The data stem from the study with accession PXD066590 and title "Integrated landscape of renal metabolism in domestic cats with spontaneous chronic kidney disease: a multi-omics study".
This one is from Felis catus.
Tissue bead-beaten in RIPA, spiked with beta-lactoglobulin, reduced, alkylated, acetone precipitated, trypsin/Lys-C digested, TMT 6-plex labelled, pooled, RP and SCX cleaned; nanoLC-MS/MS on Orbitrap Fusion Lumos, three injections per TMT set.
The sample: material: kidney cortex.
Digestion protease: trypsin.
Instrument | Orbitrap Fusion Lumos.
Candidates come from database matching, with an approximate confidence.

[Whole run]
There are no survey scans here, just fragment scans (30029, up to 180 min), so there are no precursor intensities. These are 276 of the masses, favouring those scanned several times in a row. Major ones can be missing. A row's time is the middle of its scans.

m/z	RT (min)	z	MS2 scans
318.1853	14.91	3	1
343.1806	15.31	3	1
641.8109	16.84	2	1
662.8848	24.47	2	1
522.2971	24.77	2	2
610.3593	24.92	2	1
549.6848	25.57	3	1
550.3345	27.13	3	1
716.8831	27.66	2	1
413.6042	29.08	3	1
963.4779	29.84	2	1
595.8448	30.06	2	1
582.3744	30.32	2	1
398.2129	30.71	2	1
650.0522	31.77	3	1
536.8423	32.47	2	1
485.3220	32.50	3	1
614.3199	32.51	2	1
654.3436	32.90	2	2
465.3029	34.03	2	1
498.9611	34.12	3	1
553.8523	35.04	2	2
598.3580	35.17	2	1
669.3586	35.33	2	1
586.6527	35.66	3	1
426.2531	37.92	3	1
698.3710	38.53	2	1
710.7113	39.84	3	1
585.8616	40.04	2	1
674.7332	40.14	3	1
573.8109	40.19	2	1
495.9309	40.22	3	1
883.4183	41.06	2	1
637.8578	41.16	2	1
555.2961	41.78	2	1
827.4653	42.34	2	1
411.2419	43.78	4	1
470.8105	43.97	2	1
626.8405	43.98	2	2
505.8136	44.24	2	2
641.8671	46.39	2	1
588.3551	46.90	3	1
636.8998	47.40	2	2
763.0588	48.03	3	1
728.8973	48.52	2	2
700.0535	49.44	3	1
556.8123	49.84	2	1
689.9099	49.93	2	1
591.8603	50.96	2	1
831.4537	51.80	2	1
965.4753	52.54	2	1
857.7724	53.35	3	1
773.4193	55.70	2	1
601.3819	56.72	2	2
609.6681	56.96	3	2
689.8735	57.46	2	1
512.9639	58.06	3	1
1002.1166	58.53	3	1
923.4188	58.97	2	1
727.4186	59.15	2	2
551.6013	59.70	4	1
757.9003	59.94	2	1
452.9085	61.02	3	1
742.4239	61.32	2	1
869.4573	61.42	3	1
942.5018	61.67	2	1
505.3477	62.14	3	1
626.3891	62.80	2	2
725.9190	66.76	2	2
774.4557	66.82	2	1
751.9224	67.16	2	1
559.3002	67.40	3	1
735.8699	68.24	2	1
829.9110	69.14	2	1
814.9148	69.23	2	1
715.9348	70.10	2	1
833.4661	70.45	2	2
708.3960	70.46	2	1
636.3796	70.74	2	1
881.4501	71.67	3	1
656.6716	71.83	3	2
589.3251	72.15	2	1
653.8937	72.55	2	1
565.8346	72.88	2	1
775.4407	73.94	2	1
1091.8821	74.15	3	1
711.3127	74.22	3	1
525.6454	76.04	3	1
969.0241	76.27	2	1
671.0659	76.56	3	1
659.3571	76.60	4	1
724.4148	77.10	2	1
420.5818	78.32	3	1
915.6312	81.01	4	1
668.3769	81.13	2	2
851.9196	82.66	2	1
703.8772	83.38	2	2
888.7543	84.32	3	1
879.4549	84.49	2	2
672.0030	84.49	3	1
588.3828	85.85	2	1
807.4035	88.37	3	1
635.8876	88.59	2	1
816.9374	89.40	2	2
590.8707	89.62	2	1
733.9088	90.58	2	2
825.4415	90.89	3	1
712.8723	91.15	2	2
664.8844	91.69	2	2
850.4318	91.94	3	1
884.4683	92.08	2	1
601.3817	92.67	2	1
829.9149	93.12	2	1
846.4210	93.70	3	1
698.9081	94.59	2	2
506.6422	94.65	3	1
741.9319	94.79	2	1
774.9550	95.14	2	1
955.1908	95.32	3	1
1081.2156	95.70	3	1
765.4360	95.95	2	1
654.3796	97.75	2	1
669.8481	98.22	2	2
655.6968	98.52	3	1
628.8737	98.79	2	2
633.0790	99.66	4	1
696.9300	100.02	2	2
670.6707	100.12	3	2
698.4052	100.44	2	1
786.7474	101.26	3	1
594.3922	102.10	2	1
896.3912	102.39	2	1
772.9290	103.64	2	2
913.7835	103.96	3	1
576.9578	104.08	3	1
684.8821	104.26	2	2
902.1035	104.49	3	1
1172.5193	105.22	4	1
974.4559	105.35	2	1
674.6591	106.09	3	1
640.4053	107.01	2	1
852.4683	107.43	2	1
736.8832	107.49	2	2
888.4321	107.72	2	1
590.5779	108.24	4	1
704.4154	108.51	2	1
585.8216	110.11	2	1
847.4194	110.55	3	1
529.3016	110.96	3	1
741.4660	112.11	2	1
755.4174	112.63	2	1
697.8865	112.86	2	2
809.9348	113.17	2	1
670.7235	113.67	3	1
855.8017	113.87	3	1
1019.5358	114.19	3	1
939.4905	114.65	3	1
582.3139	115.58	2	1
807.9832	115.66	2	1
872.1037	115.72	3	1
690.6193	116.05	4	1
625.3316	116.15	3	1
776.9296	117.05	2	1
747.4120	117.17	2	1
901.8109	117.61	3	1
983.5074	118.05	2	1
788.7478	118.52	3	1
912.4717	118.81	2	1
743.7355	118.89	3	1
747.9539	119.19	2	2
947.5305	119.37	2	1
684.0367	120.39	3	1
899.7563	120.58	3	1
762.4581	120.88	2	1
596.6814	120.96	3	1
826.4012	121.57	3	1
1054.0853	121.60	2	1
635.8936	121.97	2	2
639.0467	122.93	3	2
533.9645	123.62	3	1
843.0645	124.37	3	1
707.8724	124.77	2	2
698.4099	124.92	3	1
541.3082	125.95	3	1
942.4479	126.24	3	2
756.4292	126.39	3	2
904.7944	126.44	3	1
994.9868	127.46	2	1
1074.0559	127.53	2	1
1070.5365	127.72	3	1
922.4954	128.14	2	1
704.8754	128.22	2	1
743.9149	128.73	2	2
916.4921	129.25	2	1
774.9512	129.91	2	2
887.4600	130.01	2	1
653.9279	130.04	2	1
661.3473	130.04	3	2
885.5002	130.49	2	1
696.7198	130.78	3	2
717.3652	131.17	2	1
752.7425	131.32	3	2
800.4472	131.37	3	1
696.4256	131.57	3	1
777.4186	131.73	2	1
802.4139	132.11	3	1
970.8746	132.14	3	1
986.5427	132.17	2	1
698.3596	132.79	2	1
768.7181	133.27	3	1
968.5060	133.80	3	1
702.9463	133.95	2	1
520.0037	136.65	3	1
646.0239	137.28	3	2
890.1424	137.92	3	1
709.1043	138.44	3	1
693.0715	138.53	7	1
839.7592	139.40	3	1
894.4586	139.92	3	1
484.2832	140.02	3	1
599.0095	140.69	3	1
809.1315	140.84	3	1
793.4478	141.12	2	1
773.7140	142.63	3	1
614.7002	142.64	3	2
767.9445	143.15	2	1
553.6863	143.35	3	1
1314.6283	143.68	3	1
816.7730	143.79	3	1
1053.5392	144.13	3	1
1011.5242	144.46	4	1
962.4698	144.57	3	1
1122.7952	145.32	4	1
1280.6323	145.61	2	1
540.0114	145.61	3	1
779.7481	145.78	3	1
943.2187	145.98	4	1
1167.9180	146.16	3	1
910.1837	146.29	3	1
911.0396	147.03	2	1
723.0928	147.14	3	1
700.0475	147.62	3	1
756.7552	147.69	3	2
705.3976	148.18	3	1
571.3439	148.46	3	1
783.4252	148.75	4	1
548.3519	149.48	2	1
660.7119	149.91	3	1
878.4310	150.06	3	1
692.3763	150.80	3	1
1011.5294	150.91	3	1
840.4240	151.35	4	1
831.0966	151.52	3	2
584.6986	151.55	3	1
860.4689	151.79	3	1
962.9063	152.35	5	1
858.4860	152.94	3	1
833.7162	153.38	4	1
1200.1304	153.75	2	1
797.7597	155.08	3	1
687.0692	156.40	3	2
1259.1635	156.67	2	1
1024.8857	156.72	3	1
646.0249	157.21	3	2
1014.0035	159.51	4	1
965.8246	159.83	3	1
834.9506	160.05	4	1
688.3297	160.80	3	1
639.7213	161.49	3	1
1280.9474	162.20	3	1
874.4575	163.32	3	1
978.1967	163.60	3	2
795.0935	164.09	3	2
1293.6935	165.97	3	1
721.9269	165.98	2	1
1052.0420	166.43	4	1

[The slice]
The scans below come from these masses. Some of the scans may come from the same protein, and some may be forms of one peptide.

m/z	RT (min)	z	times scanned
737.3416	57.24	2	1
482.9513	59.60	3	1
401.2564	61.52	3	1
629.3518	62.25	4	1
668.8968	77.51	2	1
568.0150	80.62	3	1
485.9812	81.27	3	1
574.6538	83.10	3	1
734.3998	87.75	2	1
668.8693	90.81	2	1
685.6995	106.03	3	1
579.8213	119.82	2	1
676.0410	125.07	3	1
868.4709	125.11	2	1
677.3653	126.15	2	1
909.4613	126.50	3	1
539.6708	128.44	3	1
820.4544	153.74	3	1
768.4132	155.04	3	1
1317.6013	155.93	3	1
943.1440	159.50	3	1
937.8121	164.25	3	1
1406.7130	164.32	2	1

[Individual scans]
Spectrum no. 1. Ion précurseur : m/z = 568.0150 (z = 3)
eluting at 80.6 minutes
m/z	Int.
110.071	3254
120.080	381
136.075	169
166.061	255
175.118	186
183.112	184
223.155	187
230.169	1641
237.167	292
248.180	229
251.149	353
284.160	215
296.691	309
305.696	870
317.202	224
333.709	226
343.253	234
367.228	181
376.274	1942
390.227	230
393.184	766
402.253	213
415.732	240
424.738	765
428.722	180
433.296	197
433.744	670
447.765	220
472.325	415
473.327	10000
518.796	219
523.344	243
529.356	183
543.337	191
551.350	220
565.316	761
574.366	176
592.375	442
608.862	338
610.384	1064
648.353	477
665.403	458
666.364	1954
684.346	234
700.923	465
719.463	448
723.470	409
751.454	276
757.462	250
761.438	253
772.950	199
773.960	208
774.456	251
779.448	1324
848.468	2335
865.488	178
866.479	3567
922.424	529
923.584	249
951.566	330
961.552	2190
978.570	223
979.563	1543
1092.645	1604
Leading candidate: (tmt)-ATYTISIIHPK(tmt)
Estimated confidence: high
Other possibilities: none
Protein: Aminopeptidase (ENPEP, A0ABI7YXB6)
Ion assignments: 110.071 -> imm. H, 136.075 -> imm. Y, 223.155 -> internal-IH-CO, 230.169 -> intact tag, 237.167 -> y2^2, 251.149 -> internal-IH, 305.696 -> y3^2, 376.274 -> y1, 402.253 -> b2, 473.327 -> y2, 565.316 -> b3, 592.375 -> y3-H2O, 610.384 -> y3, 648.353 -> b4-H2O, 666.364 -> b4, 723.470 -> y4, 751.454 -> a5, 761.438 -> b5-H2O, 779.448 -> b5, 848.468 -> b6-H2O, 866.479 -> b6, 923.584 -> y6, 951.566 -> a7, 961.552 -> b7-H2O, 979.563 -> b7, 1092.645 -> b8

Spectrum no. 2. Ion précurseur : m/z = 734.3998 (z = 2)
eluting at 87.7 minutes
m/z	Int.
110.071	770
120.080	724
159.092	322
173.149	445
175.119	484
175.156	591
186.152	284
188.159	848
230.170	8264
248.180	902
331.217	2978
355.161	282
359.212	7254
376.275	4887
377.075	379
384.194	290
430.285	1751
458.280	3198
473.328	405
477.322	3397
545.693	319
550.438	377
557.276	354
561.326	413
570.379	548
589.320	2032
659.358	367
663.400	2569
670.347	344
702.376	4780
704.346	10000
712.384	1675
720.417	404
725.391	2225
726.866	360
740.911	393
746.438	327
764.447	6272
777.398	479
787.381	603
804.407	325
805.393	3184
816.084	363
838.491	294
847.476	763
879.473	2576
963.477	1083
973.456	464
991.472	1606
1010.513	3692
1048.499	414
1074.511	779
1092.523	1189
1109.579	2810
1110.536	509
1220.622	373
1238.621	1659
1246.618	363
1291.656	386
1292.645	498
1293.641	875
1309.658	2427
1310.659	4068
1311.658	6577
Leading candidate: (tmt)-EVMDTWTK(tmt)
Estimated confidence: high
Other possibilities: none
Protein: Aminopeptidase (ENPEP, A0ABI7YXB6)
Ion assignments: 159.092 -> imm. W, 230.170 -> intact tag, 331.217 -> a1, 359.212 -> b1, 376.275 -> y1, 430.285 -> a2, 458.280 -> b2, 477.322 -> y2, 561.326 -> a3, 589.320 -> b3, 663.400 -> y3, 704.346 -> b4, 725.391 -> p-H2O^2, 746.438 -> y4-H2O, 764.447 -> y4, 777.398 -> a5, 787.381 -> b5-H2O, 805.393 -> b5, 879.473 -> y5, 963.477 -> a6, 973.456 -> b6-H2O, 991.472 -> b6, 1010.513 -> y6, 1074.511 -> b7-H2O, 1092.523 -> b7, 1109.579 -> y7

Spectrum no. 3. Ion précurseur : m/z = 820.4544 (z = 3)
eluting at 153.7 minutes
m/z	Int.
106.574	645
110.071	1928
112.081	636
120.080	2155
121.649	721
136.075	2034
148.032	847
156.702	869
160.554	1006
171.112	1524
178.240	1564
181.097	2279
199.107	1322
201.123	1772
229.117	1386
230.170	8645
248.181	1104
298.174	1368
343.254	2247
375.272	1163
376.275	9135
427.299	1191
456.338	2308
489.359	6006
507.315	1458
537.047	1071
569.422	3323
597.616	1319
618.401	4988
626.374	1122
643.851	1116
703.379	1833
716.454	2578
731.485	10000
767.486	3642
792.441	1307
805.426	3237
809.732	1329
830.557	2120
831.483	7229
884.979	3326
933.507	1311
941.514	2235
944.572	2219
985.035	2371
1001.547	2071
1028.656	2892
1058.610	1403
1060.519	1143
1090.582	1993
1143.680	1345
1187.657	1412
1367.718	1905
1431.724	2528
Leading candidate: (tmt)-ILLM(ox)DLNEEDPTVLELK(tmt)
Estimated confidence: fairly high
Other possibilities: none
Protein: Paraoxonase (PON1, A0ABI7WBS0)
Ion assignments: 171.112 -> internal-PT-CO, 181.097 -> internal-PT-H2O, 199.107 -> internal-PT, 201.123 -> internal-TV, 229.117 -> internal-DL, 230.170 -> intact tag, 298.174 -> internal-PTV, 343.254 -> b1, 376.275 -> y1, 456.338 -> b2, 489.359 -> y2, 569.422 -> b3, 618.401 -> y3, 716.454 -> b4, 731.485 -> y4, 767.486 -> b5-CH4SO, 830.557 -> y5, 831.483 -> b5, 944.572 -> b6, 1028.656 -> y7, 1058.610 -> b7, 1143.680 -> y8, 1187.657 -> b8, 1367.718 -> b10-CH4SO, 1431.724 -> b10

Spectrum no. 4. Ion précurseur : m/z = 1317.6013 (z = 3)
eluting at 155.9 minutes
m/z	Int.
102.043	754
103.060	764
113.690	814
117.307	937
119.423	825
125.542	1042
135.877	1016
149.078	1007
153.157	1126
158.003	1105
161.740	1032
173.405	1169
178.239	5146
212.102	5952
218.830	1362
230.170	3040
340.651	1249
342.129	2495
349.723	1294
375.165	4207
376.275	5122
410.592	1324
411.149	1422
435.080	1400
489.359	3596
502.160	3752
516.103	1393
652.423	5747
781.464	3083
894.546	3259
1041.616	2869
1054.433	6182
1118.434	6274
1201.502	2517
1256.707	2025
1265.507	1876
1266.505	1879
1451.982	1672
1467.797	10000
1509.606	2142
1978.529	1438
Leading candidate: (tmt)-EM(ox)SC(cam)YSDFPFPEDC(cam)PNYVPNSQFLEYLK(tmt)
Estimated confidence: fairly high
Other possibilities: none
Protein: Dimethylaniline monooxygenase [N-oxide-forming] (FMO1, A0ABI7WAA9)
Ion assignments: 212.102 -> internal-PN, 230.170 -> intact tag, 342.129 -> internal-PED, 375.165 -> internal-PNY, 376.275 -> y1, 489.359 -> y2, 502.160 -> internal-PEDC(cam), 652.423 -> y3, 781.464 -> y4, 894.546 -> y5, 1041.616 -> y6, 1054.433 -> b7-CH4SO, 1118.434 -> b7, 1201.502 -> b8-CH4SO, 1256.707 -> y8, 1265.507 -> b8, 1266.505 -> b8+i, 1467.797 -> y10

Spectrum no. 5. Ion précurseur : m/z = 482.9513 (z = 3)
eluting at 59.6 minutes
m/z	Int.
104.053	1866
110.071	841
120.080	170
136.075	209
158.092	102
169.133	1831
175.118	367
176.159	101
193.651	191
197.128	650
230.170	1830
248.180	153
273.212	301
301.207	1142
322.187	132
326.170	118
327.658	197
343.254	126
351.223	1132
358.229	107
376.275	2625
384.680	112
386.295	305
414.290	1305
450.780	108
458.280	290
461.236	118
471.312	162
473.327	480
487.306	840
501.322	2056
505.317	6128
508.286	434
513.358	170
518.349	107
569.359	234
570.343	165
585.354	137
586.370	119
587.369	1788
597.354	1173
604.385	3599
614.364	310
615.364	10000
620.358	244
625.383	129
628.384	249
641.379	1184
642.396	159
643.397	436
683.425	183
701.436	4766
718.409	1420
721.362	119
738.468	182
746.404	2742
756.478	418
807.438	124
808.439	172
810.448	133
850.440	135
Leading candidate: (tmt)-AISNMPVEK(tmt)
Estimated confidence: high
Other possibilities: none
Protein: Aminopeptidase (ENPEP, A0ABI7YXB6)
Ion assignments: 104.053 -> imm. M, 169.133 -> internal-PV-CO, 197.128 -> internal-PV, 230.170 -> intact tag, 273.212 -> a1, 301.207 -> b1, 326.170 -> internal-PVE, 351.223 -> y4^2, 376.275 -> y1, 386.295 -> a2, 414.290 -> b2, 473.327 -> a3, 487.306 -> y2-H2O, 501.322 -> b3, 505.317 -> y2, 586.370 -> y3-H2O, 587.369 -> a4, 597.354 -> b4-H2O, 604.385 -> y3, 615.364 -> b4, 683.425 -> y4-H2O, 701.436 -> y4, 718.409 -> a5, 746.404 -> b5

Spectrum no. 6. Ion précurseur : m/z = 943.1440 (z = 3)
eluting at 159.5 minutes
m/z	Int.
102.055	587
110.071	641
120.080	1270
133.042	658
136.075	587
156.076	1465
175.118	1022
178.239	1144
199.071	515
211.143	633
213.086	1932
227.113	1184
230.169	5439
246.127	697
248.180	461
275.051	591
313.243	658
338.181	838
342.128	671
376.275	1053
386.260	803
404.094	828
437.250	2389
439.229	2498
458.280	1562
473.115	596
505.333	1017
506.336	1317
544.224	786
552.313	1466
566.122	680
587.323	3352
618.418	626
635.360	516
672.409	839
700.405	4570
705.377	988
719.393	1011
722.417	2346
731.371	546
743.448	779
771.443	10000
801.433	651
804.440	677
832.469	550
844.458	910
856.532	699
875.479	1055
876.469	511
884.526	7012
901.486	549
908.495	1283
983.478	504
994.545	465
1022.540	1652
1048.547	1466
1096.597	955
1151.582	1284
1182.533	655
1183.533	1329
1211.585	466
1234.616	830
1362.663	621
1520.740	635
Leading candidate: (tmt)-LDEIAIPDFGTGAM(ox)ENWGLITYR
Estimated confidence: high
Other possibilities: none
Protein: Aminopeptidase (ENPEP, A0ABI7YXB6)
Ion assignments: 102.055 -> imm. E, 120.080 -> imm. F, 136.075 -> imm. Y, 175.118 -> y1, 211.143 -> internal-IP, 213.086 -> internal-PD, 230.169 -> intact tag, 338.181 -> y2, 439.229 -> y3, 458.280 -> b2, 552.313 -> y4, 587.323 -> b3, 672.409 -> a4, 700.405 -> b4, 722.417 -> y6, 743.448 -> a5, 771.443 -> b5, 856.532 -> a6, 884.526 -> b6, 908.495 -> y7, 1022.540 -> y8, 1096.597 -> b8, 1151.582 -> y9, 1234.616 -> y10-CH4SO, 1520.740 -> y14-CH4SO

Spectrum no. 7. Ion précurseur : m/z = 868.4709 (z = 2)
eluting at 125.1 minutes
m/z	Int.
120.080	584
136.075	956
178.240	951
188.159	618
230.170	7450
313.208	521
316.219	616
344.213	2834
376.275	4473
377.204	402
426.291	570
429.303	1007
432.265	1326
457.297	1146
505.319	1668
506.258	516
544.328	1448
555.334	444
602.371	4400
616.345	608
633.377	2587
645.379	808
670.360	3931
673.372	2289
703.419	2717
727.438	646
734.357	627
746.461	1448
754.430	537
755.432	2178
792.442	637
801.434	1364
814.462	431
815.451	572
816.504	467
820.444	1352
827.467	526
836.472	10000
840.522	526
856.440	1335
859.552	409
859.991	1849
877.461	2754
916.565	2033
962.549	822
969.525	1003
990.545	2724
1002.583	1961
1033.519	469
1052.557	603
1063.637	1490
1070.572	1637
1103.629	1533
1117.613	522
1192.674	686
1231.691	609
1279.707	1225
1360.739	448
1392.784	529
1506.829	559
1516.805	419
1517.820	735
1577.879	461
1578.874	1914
Leading candidate: (tmt)-M(ox)LEDWITPEK(tmt)
Estimated confidence: high
Other possibilities: none
Protein: Aminopeptidase (ENPEP, A0ABI7YXB6)
Ion assignments: 230.170 -> intact tag, 376.275 -> y1, 377.204 -> b1, 426.291 -> b2-CH4SO, 505.319 -> y2, 555.334 -> b3-CH4SO, 602.371 -> y3, 670.360 -> b4-CH4SO, 703.419 -> y4, 734.357 -> b4, 816.504 -> y5, 836.472 -> p-CH4SO^2, 856.440 -> b5-CH4SO, 969.525 -> b6-CH4SO, 1002.583 -> y6, 1033.519 -> b6, 1070.572 -> b7-CH4SO, 1117.613 -> y7

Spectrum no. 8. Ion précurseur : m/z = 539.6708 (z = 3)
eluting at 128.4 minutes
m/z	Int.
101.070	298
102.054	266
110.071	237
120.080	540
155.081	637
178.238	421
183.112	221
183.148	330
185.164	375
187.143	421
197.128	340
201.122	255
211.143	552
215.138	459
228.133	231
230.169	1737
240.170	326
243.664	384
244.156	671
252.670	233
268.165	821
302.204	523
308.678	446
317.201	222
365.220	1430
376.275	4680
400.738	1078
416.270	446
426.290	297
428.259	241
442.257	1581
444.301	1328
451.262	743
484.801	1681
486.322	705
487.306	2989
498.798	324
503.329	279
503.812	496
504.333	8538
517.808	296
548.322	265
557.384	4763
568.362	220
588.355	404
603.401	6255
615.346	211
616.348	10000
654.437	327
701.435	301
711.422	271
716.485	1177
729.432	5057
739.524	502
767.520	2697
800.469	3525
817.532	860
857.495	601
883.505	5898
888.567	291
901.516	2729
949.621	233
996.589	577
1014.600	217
Leading candidate: ETEK(tmt)IAIVQK(tmt)
Estimated confidence: low
Other possibilities: none
Protein: Single-pass membrane protein with coiled-coil domains 3 (SMCO3, A0ABI7ZVH3), if the peptide is right
Ion assignments: 101.070 -> imm. Q, 102.054 -> a1, 228.133 -> internal-VQ, 230.169 -> intact tag, 244.156 -> y2-NH3^2, 252.670 -> y2^2, 302.204 -> y3^2, 376.275 -> y1, 442.257 -> b6-H2O^2, 451.262 -> b6^2, 486.322 -> y2-H2O, 487.306 -> y2-NH3, 498.798 -> b7-H2O^2, 504.333 -> y2, 588.355 -> internal-TEK(tmt), 603.401 -> y3, 701.435 -> internal-TEK(tmt)I, 716.485 -> y4, 883.505 -> b6-H2O, 901.516 -> b6, 996.589 -> b7-H2O, 1014.600 -> b7

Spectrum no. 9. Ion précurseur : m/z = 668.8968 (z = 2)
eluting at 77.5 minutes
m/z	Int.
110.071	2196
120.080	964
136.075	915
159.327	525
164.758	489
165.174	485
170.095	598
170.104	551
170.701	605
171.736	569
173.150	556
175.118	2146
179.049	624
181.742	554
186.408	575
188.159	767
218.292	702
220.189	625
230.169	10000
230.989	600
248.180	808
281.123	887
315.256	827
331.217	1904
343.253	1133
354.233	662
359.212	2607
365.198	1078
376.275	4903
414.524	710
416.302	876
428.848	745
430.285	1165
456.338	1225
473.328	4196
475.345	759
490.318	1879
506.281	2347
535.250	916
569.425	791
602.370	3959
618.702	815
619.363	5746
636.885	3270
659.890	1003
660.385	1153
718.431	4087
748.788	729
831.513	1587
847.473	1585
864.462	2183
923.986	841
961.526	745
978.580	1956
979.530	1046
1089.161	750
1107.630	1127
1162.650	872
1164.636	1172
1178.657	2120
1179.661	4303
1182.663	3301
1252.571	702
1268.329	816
Leading candidate: (tmt)-EFLVENK(tmt)
Estimated confidence: high
Other possibilities: none
Protein: CST complex subunit STN1 (STN1, A0ABI7VZ08)
Ion assignments: 120.080 -> imm. F, 230.169 -> intact tag, 331.217 -> a1, 359.212 -> b1, 376.275 -> y1, 490.318 -> y2, 506.281 -> b2, 619.363 -> b3, 659.890 -> p-H2O^2, 660.385 -> p-NH3^2, 718.431 -> b4, 831.513 -> y5, 847.473 -> b5, 961.526 -> b6, 978.580 -> y6

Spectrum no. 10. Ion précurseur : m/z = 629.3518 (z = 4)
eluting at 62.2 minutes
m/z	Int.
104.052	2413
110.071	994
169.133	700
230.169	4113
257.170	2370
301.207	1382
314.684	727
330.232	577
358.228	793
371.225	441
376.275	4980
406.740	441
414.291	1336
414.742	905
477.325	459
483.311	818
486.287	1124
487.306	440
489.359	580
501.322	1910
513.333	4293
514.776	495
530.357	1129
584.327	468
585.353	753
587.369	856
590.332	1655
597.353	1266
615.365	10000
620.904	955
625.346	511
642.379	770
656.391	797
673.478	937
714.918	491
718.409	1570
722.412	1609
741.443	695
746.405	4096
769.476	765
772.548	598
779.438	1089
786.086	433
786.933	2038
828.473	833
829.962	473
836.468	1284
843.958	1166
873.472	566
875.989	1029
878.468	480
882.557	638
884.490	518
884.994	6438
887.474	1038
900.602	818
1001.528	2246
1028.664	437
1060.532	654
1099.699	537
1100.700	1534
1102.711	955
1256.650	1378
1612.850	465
Compared with scan 5, the neutral mass is about 1067.55 Da heavier. The peaks in common include scan 5's b1, b2, b3, b4, b5 and y1. Moved by the same mass, divided by the ion's charge: that scan's y4^2 to 884.994 (y11^2 here).
Leading candidate: (tmt)-AISNMPVEK(tmt)EESLDHK(tmt)
Estimated confidence: high
Other possibilities: none
Protein: Aminopeptidase (ENPEP, A0ABI7YXB6)
Ion assignments: 104.052 -> imm. M, 110.071 -> imm. H, 230.169 -> intact tag, 257.170 -> y2^2, 301.207 -> b1, 314.684 -> y3^2, 371.225 -> y4^2, 376.275 -> y1, 414.291 -> b2, 414.742 -> y5^2, 483.311 -> b3-H2O, 487.306 -> internal-EK(tmt), 501.322 -> b3, 513.333 -> y2, 587.369 -> a4, 590.332 -> y11^3, 597.353 -> b4-H2O, 615.365 -> b4, 714.918 -> b9^2, 718.409 -> a5, 722.412 -> y8^2, 741.443 -> y4, 746.405 -> b5, 779.438 -> b10^2, 786.933 -> y9^2, 828.473 -> y5, 836.468 -> y10^2, 843.958 -> b11^2, 875.989 -> y11-H2O^2, 878.468 -> b12-H2O^2, 884.994 -> y11^2, 887.474 -> b12^2, 1001.528 -> b14^2

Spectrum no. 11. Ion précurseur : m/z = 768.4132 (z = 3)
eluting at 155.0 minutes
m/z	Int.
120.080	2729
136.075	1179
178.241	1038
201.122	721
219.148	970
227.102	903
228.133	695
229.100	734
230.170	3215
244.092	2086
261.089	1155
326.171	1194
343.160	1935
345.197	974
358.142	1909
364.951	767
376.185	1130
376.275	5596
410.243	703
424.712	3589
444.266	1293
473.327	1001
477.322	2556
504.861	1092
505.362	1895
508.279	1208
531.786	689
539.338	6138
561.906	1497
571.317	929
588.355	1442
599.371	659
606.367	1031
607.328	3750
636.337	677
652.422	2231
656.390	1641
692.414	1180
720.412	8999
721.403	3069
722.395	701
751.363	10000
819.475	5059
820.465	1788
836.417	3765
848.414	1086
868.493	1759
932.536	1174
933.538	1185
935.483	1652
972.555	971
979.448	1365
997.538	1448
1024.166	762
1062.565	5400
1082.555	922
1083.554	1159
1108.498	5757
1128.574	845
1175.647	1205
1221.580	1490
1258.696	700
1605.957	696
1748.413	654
Leading candidate: (tmt)-DVYIVQDLMETDLYK(tmt)
Estimated confidence: high
Other possibilities: none
Protein: Mitogen-activated protein kinase (MAPK3, A0ABI7ZVT5)
Ion assignments: 136.075 -> imm. Y, 230.170 -> intact tag, 343.160 -> internal-VQD, 345.197 -> b1, 376.275 -> y1, 444.266 -> b2, 539.338 -> y2, 607.328 -> b3, 652.422 -> y3, 692.414 -> a4, 720.412 -> b4, 819.475 -> b5, 868.493 -> y5, 997.538 -> y6, 1062.565 -> b7, 1128.574 -> y7, 1175.647 -> b8
Probable co-eluting peptide: (tmt)-FMQDPMEIFVDDETK(tmt), 3+, precursor 768.38. Ions: 477.322 -> y2, 508.279 -> b2, 606.367 -> y3, 636.337 -> b3, 751.363 -> b4, 836.417 -> y5, 848.414 -> b5, 935.483 -> y6, 1082.555 -> y7, 1108.498 -> b7, 1221.580 -> b8

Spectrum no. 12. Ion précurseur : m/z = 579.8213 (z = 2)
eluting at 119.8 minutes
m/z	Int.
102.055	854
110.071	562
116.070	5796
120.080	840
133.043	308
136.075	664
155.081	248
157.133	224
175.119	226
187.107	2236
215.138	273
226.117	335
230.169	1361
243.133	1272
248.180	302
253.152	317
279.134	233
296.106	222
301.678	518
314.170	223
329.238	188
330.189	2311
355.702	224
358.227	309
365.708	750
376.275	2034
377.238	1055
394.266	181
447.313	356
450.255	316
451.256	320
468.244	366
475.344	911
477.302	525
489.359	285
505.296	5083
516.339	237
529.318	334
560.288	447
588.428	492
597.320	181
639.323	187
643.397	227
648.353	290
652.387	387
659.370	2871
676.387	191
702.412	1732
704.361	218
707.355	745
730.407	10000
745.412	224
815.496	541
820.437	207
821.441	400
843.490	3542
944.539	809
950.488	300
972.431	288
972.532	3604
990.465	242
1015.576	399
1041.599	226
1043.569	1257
Leading candidate: (tmt)-FQPGALEAP
Estimated confidence: high
Other possibilities: none
Protein: Mitogen-activated protein kinase (MAPK3, A0ABI7ZVT5)
Ion assignments: 102.055 -> imm. E, 116.070 -> y1, 120.080 -> imm. F, 155.081 -> internal-PG, 187.107 -> y2, 215.138 -> internal-LE-CO, 226.117 -> internal-QP, 230.169 -> intact tag, 243.133 -> internal-LE, 314.170 -> internal-ALE, 377.238 -> b1, 468.244 -> internal-PGALE, 477.302 -> a2, 505.296 -> b2, 659.370 -> b4, 702.412 -> a5, 730.407 -> b5, 815.496 -> a6, 843.490 -> b6, 944.539 -> a7, 972.532 -> b7, 1015.576 -> a8, 1043.569 -> b8

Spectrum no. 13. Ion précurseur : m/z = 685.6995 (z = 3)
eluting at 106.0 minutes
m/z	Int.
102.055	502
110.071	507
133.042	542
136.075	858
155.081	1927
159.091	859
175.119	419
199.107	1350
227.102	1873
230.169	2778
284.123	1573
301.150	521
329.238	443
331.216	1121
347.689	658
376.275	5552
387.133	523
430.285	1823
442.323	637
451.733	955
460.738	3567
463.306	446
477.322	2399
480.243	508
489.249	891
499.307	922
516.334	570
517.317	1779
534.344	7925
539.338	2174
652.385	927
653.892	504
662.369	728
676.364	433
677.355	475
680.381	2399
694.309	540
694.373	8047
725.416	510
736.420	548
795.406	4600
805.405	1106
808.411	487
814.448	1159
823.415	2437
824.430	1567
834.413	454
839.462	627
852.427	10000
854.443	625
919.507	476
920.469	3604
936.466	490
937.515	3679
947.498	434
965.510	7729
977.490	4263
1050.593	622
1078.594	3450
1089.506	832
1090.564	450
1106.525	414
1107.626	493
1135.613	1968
Leading candidate: (tmt)-TVSYN(deam)GILGPEC(cam)GTK(tmt)
Estimated confidence: high
Other possibilities: none
Protein: Protein-glutamine gamma-glutamyltransferase 2 (TGM2, A0ABI7XZM1)
Ion assignments: 102.055 -> imm. E, 133.042 -> imm. C(cam), 136.075 -> imm. Y, 155.081 -> internal-GP, 199.107 -> internal-PE-CO, 227.102 -> internal-PE, 230.169 -> intact tag, 284.123 -> internal-GPE, 331.216 -> b1, 347.689 -> y4^2, 376.275 -> y1, 387.133 -> internal-PEC(cam), 430.285 -> b2, 451.733 -> y6-H2O^2, 460.738 -> y6^2, 477.322 -> y2, 480.243 -> y7-H2O^2, 489.249 -> y7^2, 499.307 -> b3-H2O, 516.334 -> y3-H2O, 517.317 -> b3, 534.344 -> y3, 652.385 -> a4, 662.369 -> b4-H2O, 676.364 -> y4-H2O, 680.381 -> b4, 694.373 -> y4, 795.406 -> b5, 805.405 -> y5-H2O, 823.415 -> y5, 824.430 -> a6, 834.413 -> b6-H2O, 852.427 -> b6, 920.469 -> y6, 937.515 -> a7, 947.498 -> b7-H2O, 965.510 -> b7, 977.490 -> y7, 1050.593 -> a8, 1078.594 -> b8, 1090.564 -> y8, 1107.626 -> a9, 1135.613 -> b9

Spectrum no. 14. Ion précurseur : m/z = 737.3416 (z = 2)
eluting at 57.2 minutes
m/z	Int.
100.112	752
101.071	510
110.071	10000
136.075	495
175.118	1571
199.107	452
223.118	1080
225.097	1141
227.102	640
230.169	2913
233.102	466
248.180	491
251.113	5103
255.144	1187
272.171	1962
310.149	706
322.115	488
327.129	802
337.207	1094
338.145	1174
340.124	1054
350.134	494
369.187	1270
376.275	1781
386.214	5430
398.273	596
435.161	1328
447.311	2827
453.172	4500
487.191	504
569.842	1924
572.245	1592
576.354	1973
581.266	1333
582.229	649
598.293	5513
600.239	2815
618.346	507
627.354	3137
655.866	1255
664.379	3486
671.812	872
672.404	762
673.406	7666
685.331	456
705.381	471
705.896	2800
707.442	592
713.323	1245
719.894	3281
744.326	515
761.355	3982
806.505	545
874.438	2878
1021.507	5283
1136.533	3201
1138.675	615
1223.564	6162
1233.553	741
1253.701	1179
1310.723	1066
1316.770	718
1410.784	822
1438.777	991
Leading candidate: (ac)-AHSDFLYPDNPR
Estimated confidence: high
Other possibilities: none
Protein: Single-pass membrane protein with coiled-coil domains 3 (SMCO3, A0ABI7ZVH3)
Ion assignments: 110.071 -> imm. H, 136.075 -> imm. Y, 175.118 -> y1, 223.118 -> a2, 225.097 -> internal-HS, 233.102 -> b2-H2O, 251.113 -> b2, 255.144 -> y2-NH3, 272.171 -> y2, 310.149 -> a3, 322.115 -> internal-HSD-H2O, 327.129 -> internal-PDN, 338.145 -> b3, 340.124 -> internal-HSD, 350.134 -> internal-SDF, 369.187 -> y3-NH3, 386.214 -> y3, 435.161 -> b4-H2O, 453.172 -> b4, 487.191 -> internal-HSDF, 572.245 -> a5, 581.266 -> y5-NH3, 582.229 -> b5-H2O, 598.293 -> y5, 600.239 -> b5, 671.812 -> y11-H2O^2, 685.331 -> a6, 713.323 -> b6, 744.326 -> y6-NH3, 761.355 -> y6, 874.438 -> y7, 1021.507 -> y8, 1136.533 -> y9, 1223.564 -> y10

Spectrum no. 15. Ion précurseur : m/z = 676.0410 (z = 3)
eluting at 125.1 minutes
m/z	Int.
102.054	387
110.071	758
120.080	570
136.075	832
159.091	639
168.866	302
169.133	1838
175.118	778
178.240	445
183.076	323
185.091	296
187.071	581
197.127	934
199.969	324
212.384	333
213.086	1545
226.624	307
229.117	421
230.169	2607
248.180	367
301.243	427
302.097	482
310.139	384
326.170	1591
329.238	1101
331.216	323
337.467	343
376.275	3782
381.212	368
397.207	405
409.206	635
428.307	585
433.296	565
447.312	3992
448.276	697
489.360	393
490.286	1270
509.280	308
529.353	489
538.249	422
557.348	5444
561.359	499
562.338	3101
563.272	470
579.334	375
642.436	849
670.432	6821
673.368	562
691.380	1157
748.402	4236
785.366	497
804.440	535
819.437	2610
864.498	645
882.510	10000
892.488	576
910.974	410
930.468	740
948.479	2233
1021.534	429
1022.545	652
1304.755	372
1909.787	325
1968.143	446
Leading candidate: (tmt)-VVEIPDPVEAGEDAK(tmt)
Estimated confidence: high
Other possibilities: none
Protein: Protein-glutamine gamma-glutamyltransferase 2 (TGM2, A0ABI7XZM1)
Ion assignments: 102.054 -> imm. E, 169.133 -> internal-PV-CO, 185.091 -> internal-PD-CO, 187.071 -> internal-GE, 197.127 -> internal-PV, 213.086 -> internal-PD, 229.117 -> internal-VE, 230.169 -> intact tag, 301.243 -> a1, 302.097 -> internal-GED, 310.139 -> internal-PDP, 326.170 -> internal-IPD, 329.238 -> b1, 376.275 -> y1, 397.207 -> internal-PVEA, 409.206 -> internal-PDPV, 428.307 -> b2, 447.312 -> y2, 529.353 -> a3, 538.249 -> internal-PDPVE, 557.348 -> b3, 562.338 -> y3, 642.436 -> a4, 670.432 -> b4, 673.368 -> y4-H2O, 691.380 -> y4, 748.402 -> y5, 819.437 -> y6, 864.498 -> b6-H2O, 882.510 -> b6, 930.468 -> y7-H2O, 948.479 -> y7

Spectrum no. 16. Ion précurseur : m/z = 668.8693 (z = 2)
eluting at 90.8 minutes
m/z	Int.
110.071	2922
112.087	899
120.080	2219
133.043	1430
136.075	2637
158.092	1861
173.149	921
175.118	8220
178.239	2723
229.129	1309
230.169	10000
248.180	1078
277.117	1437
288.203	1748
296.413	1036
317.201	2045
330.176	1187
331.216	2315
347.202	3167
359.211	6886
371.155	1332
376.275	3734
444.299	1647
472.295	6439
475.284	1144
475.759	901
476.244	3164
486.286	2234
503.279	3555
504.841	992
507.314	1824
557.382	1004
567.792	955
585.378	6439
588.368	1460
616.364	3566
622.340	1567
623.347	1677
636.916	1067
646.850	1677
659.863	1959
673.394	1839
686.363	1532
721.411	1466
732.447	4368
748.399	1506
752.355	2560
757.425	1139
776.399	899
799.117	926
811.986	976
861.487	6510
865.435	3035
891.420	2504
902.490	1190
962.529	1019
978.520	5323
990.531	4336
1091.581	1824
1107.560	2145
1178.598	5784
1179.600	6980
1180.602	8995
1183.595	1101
Leading candidate: (tmt)-ELIFQ(deam)ETAR
Estimated confidence: high
Other possibilities: none
Protein: Mitogen-activated protein kinase (MAPK3, A0ABI7ZVT5)
Ion assignments: 112.087 -> imm. R-NH3, 120.080 -> imm. F, 158.092 -> y1-NH3, 175.118 -> y1, 229.129 -> y2-NH3, 230.169 -> intact tag, 277.117 -> internal-FQ(deam), 330.176 -> y3-NH3, 331.216 -> a1, 347.202 -> y3, 359.211 -> b1, 444.299 -> a2, 472.295 -> b2, 476.244 -> y4, 557.382 -> a3, 585.378 -> b3, 659.863 -> p-H2O^2, 732.447 -> b4, 752.355 -> y6, 861.487 -> b5, 865.435 -> y7, 962.529 -> a6, 978.520 -> y8, 990.531 -> b6, 1091.581 -> b7

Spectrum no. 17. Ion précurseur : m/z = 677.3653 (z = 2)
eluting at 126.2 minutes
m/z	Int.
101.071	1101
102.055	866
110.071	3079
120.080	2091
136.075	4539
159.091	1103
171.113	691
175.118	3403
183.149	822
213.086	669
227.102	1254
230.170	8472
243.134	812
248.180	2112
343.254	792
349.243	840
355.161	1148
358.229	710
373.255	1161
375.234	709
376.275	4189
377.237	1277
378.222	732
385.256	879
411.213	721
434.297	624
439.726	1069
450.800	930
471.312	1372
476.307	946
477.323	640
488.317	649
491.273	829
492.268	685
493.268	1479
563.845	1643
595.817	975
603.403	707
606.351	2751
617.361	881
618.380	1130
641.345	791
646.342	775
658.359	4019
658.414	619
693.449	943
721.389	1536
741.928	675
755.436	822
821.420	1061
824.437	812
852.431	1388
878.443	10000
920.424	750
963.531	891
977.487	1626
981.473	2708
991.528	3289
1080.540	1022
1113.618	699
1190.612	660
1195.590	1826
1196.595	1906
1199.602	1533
Leading candidate: (tmt)-FVNMMEVVR
Estimated confidence: high
Other possibilities: none
Protein: Glutathione hydrolase (GGT1, A0ABI7Z0N0)
Ion assignments: 102.055 -> imm. E, 120.080 -> imm. F, 175.118 -> y1, 230.170 -> intact tag, 349.243 -> a1, 373.255 -> y3, 377.237 -> b1, 476.307 -> b2, 721.389 -> b4, 824.437 -> a5, 852.431 -> b5, 977.487 -> y8, 981.473 -> b6, 1080.540 -> b7

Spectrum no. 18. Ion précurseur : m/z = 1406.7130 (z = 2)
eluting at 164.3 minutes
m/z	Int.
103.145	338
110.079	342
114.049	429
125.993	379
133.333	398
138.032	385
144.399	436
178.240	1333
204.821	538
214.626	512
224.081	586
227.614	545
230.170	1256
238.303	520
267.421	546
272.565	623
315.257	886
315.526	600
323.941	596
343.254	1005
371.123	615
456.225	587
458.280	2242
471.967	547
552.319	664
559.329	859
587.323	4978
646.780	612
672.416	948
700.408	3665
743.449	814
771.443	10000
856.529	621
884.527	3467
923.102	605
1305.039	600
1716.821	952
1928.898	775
Leading candidate: (tmt)-LDEIAIPDFGTGAMENWGLITYR selected as M+1
Estimated confidence: medium
Other possibilities: (tmt)-LDEIAIPDFGTGAMEN(deam)WGLITYR - very low
Protein: Aminopeptidase (ENPEP, A0ABI7YXB6)
Ion assignments (top candidate): 230.170 -> intact tag, 315.257 -> a1, 343.254 -> b1, 458.280 -> b2, 552.319 -> y4, 559.329 -> a3, 587.323 -> b3, 672.416 -> a4, 700.408 -> b4, 743.449 -> a5, 771.443 -> b5, 856.529 -> a6, 884.527 -> b6

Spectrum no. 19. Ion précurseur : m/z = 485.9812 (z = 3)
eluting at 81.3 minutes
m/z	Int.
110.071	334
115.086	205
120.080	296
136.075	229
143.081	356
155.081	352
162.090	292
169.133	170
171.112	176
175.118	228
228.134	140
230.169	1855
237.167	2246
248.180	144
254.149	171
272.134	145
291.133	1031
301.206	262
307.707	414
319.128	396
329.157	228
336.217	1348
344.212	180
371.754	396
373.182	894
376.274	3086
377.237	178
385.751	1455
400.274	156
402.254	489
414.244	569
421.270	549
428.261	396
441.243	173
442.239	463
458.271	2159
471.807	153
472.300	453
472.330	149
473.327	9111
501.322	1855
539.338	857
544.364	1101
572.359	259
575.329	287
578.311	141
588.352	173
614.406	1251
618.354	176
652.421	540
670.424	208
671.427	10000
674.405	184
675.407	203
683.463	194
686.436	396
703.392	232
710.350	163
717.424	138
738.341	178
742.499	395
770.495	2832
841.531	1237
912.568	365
Leading candidate: (tmt)-ATVLGVAAAPK(tmt)
Estimated confidence: high
Other possibilities: none
Protein: Lysosomal alpha-glucosidase (GAA, A0ABI7Z3L8)
Ion assignments: 115.086 -> internal-AA-CO, 143.081 -> internal-AA, 171.112 -> internal-LG, 228.134 -> internal-GVA, 230.169 -> intact tag, 237.167 -> y2^2, 301.206 -> b1, 376.274 -> y1, 402.254 -> b2, 473.327 -> y2, 501.322 -> b3, 544.364 -> y3, 614.406 -> b4, 671.427 -> b5, 686.436 -> y5, 742.499 -> a6, 770.495 -> b6, 841.531 -> b7, 912.568 -> b8

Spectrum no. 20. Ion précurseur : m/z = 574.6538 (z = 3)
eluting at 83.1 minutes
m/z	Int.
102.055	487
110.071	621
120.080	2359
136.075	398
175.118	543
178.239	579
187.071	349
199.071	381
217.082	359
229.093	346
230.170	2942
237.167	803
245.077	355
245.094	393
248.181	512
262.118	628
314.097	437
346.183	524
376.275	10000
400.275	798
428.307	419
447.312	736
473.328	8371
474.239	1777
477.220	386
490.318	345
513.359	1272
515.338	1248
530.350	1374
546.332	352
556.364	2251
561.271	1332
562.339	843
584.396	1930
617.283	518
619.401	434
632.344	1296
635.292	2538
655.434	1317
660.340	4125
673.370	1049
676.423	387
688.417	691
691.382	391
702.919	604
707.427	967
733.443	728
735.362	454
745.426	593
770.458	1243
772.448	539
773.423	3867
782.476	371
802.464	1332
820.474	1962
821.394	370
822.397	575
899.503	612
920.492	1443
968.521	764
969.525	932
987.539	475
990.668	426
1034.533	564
Leading candidate: (tmt)-EN(deam)SVIFNNTPK(tmt)
Estimated confidence: high
Other possibilities: none
Protein: Dimethylaniline monooxygenase [N-oxide-forming] (FMO1, A0ABI7WAA9)
Ion assignments: 102.055 -> imm. E, 120.080 -> imm. F, 229.093 -> internal-NN, 230.170 -> intact tag, 237.167 -> y2^2, 262.118 -> internal-FN, 376.275 -> y1, 473.328 -> y2, 474.239 -> b2, 556.364 -> y3-H2O, 561.271 -> b3, 632.344 -> a4, 660.340 -> b4, 673.370 -> y10-H2O^2, 688.417 -> y4, 745.426 -> a5, 773.423 -> b5, 802.464 -> y5, 920.492 -> b6, 1034.533 -> b7

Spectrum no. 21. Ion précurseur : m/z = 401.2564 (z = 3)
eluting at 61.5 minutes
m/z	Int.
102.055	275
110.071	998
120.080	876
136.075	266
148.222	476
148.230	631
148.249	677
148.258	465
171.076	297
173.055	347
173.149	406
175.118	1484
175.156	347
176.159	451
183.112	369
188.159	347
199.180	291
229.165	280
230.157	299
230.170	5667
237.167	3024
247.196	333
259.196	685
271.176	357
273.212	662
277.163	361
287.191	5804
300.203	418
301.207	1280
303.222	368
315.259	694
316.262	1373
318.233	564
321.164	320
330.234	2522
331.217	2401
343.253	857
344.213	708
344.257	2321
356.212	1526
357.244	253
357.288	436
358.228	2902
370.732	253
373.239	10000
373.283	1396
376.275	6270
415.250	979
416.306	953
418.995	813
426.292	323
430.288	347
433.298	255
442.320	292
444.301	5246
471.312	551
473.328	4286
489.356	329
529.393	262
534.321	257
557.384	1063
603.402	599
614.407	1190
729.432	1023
Leading candidate: (tmt)-TLLGDPK(tmt)
Estimated confidence: fairly high
Other possibilities: none
Protein: Glutathione hydrolase (GGT1, A0ABI7Z0N0)
Ion assignments: 230.170 -> intact tag, 237.167 -> y2^2, 303.222 -> a1, 331.217 -> b1, 370.732 -> y5-H2O^2, 376.275 -> y1, 416.306 -> a2, 426.292 -> b2-H2O, 444.301 -> b2, 473.328 -> y2, 529.393 -> a3, 557.384 -> b3, 614.407 -> b4, 729.432 -> b5

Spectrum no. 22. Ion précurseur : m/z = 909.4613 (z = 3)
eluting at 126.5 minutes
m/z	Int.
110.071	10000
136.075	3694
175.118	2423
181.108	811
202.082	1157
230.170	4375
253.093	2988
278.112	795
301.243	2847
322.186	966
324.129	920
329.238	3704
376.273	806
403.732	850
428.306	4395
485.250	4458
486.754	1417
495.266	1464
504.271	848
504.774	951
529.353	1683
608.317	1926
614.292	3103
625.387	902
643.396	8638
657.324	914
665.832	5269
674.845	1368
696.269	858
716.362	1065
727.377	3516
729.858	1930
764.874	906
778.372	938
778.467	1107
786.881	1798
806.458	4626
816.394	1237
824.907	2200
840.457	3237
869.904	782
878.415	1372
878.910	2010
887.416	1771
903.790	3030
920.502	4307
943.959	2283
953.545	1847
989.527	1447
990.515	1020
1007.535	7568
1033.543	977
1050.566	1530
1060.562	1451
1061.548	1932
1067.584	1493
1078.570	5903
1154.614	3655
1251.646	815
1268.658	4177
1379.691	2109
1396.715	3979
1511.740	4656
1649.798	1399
Leading candidate: (tmt)-VVTNYNSAHDQNSNLLIEYFR
Estimated confidence: high
Other possibilities: none
Protein: Protein-glutamine gamma-glutamyltransferase 2 (TGM2, A0ABI7XZM1)
Ion assignments: 110.071 -> imm. H, 136.075 -> imm. Y, 175.118 -> y1, 202.082 -> internal-NS, 230.170 -> intact tag, 253.093 -> internal-HD, 278.112 -> internal-NY, 301.243 -> a1, 322.186 -> y2, 324.129 -> internal-AHD, 329.238 -> b1, 428.306 -> b2, 485.250 -> y3, 529.353 -> b3, 608.317 -> b9^2, 614.292 -> y4, 625.387 -> b4-H2O, 643.396 -> b4, 657.324 -> b10-NH3^2, 665.832 -> b10^2, 727.377 -> y5, 729.858 -> b11^2, 778.372 -> b12-NH3^2, 778.467 -> a5, 786.881 -> b12^2, 806.458 -> b5, 816.394 -> y13-NH3^2, 824.907 -> y13^2, 840.457 -> y6, 878.415 -> b14-H2O^2, 878.910 -> b14-NH3^2, 887.416 -> b14^2, 903.790 -> p-NH3^3, 920.502 -> b6, 943.959 -> b15^2, 953.545 -> y7, 989.527 -> b7-H2O, 990.515 -> b7-NH3, 1007.535 -> b7, 1050.566 -> y8-NH3, 1060.562 -> b8-H2O, 1061.548 -> b8-NH3, 1067.584 -> y8, 1078.570 -> b8, 1154.614 -> y9, 1268.658 -> y10, 1379.691 -> y11-NH3, 1396.715 -> y11, 1511.740 -> y12

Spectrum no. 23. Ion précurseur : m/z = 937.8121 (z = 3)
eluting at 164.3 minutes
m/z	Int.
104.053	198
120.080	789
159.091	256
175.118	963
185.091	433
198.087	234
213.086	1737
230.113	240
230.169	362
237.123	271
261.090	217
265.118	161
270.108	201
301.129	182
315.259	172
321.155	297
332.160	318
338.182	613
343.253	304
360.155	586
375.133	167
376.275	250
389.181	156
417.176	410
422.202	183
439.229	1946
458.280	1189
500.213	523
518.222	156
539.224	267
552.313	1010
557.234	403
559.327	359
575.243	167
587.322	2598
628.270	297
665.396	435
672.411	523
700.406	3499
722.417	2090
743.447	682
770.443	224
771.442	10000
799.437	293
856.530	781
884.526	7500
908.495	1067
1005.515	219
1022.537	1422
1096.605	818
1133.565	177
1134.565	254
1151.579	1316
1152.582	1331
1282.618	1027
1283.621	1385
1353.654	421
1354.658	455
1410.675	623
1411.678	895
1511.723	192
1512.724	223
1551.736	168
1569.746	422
Compared with scan 6, the neutral mass is about 16.00 Da lighter. Shared peaks include scan 6's y1, y2, y3, y4, y6, y7, y8 and y9.
Leading candidate: (tmt)-LDEIAIPDFGTGAMENWGLITYR
Estimated confidence: high
Other possibilities: none
Protein: Aminopeptidase (ENPEP, A0ABI7YXB6)
Ion assignments: 104.053 -> imm. M, 120.080 -> imm. F, 159.091 -> imm. W, 175.118 -> y1, 185.091 -> internal-PD-CO, 213.086 -> internal-PD, 230.113 -> internal-TGA, 230.169 -> intact tag, 237.123 -> internal-TY-CO, 261.090 -> internal-ME, 265.118 -> internal-TY, 301.129 -> internal-NW, 315.259 -> a1, 321.155 -> y2-NH3, 338.182 -> y2, 343.253 -> b1, 360.155 -> internal-PDF, 375.133 -> internal-MEN, 417.176 -> internal-PDFG, 422.202 -> y3-NH3, 439.229 -> y3, 458.280 -> b2, 518.222 -> internal-PDFGT, 552.313 -> y4, 559.327 -> a3, 575.243 -> internal-PDFGTG, 587.322 -> b3, 665.396 -> y5, 672.411 -> a4, 700.406 -> b4, 722.417 -> y6, 743.447 -> a5, 771.442 -> b5, 856.530 -> a6, 884.526 -> b6, 908.495 -> y7, 1005.515 -> y8-NH3, 1022.537 -> y8, 1096.605 -> b8, 1133.565 -> y9-H2O, 1151.579 -> y9, 1152.582 -> y9+i, 1282.618 -> y10, 1283.621 -> y10+i, 1353.654 -> y11, 1354.658 -> y11+i, 1410.675 -> y12, 1411.678 -> y12+i, 1511.723 -> y13, 1512.724 -> y13+i

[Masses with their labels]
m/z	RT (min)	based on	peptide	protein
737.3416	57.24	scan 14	(ac)-AHSDFLYPDNPR	SMCO3
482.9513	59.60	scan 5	(tmt)-AISNMPVEK(tmt)	ENPEP
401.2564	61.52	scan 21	(tmt)-TLLGDPK(tmt)	GGT1
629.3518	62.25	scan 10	(tmt)-AISNMPVEK(tmt)EESLDHK(tmt)	ENPEP
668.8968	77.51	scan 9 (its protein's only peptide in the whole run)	(tmt)-EFLVENK(tmt)	STN1 (rests on one peptide)
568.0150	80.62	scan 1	(tmt)-ATYTISIIHPK(tmt)	ENPEP
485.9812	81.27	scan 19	(tmt)-ATVLGVAAAPK(tmt)	GAA
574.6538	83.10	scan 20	(tmt)-EN(deam)SVIFNNTPK(tmt)	FMO1
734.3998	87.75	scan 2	(tmt)-EVMDTWTK(tmt)	ENPEP
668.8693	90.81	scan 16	(tmt)-ELIFQ(deam)ETAR	MAPK3
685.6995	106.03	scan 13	(tmt)-TVSYN(deam)GILGPEC(cam)GTK(tmt)	TGM2
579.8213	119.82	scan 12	(tmt)-FQPGALEAP	MAPK3
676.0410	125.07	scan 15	(tmt)-VVEIPDPVEAGEDAK(tmt)	TGM2
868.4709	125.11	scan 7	(tmt)-M(ox)LEDWITPEK(tmt)	ENPEP
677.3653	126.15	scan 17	(tmt)-FVNMMEVVR	GGT1
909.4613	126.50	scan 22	(tmt)-VVTNYNSAHDQNSNLLIEYFR	TGM2
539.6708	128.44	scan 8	ETEK(tmt)IAIVQK(tmt) (only a guess)	SMCO3, if the peptide is right
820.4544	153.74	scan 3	(tmt)-ILLM(ox)DLNEEDPTVLELK(tmt)	PON1
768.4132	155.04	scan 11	(tmt)-DVYIVQDLMETDLYK(tmt)	MAPK3
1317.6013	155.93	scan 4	(tmt)-EM(ox)SC(cam)YSDFPFPEDC(cam)PNYVPNSQFLEYLK(tmt)	FMO1
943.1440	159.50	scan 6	(tmt)-LDEIAIPDFGTGAM(ox)ENWGLITYR	ENPEP
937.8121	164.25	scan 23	(tmt)-LDEIAIPDFGTGAMENWGLITYR	ENPEP
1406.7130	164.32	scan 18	(tmt)-LDEIAIPDFGTGAMENWGLITYR selected as M+1 (uncertain)	ENPEP

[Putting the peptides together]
- Scans 1, 2, 5, 6, 7, 10, 18 and 23: 6 peptides of Aminopeptidase (ENPEP, A0ABI7YXB6). These scans cover residues 236-246, 250-265, 341-363, 483-492 and 528-535 of its 952 residues.
- Scans 4 and 20: 2 peptides of Dimethylaniline monooxygenase [N-oxide-forming] (FMO1, A0ABI7WAA9). These scans cover residues 65-92 and 308-318 of its 532 residues.
- Scans 11, 12 and 16: 3 peptides of Mitogen-activated protein kinase (MAPK3, A0ABI7ZVT5). These scans cover residues 117-131 and 362-379 of its 379 residues.
- Scans 13, 15 and 22: 3 peptides of Protein-glutamine gamma-glutamyltransferase 2 (TGM2, A0ABI7XZM1). These scans cover residues 400-420, 616-630 and 738-752 of its 790 residues.
- Scans 17 and 21: 2 peptides of Glutathione hydrolase (GGT1, A0ABI7Z0N0). These scans cover residues 327-342 of its 568 residues.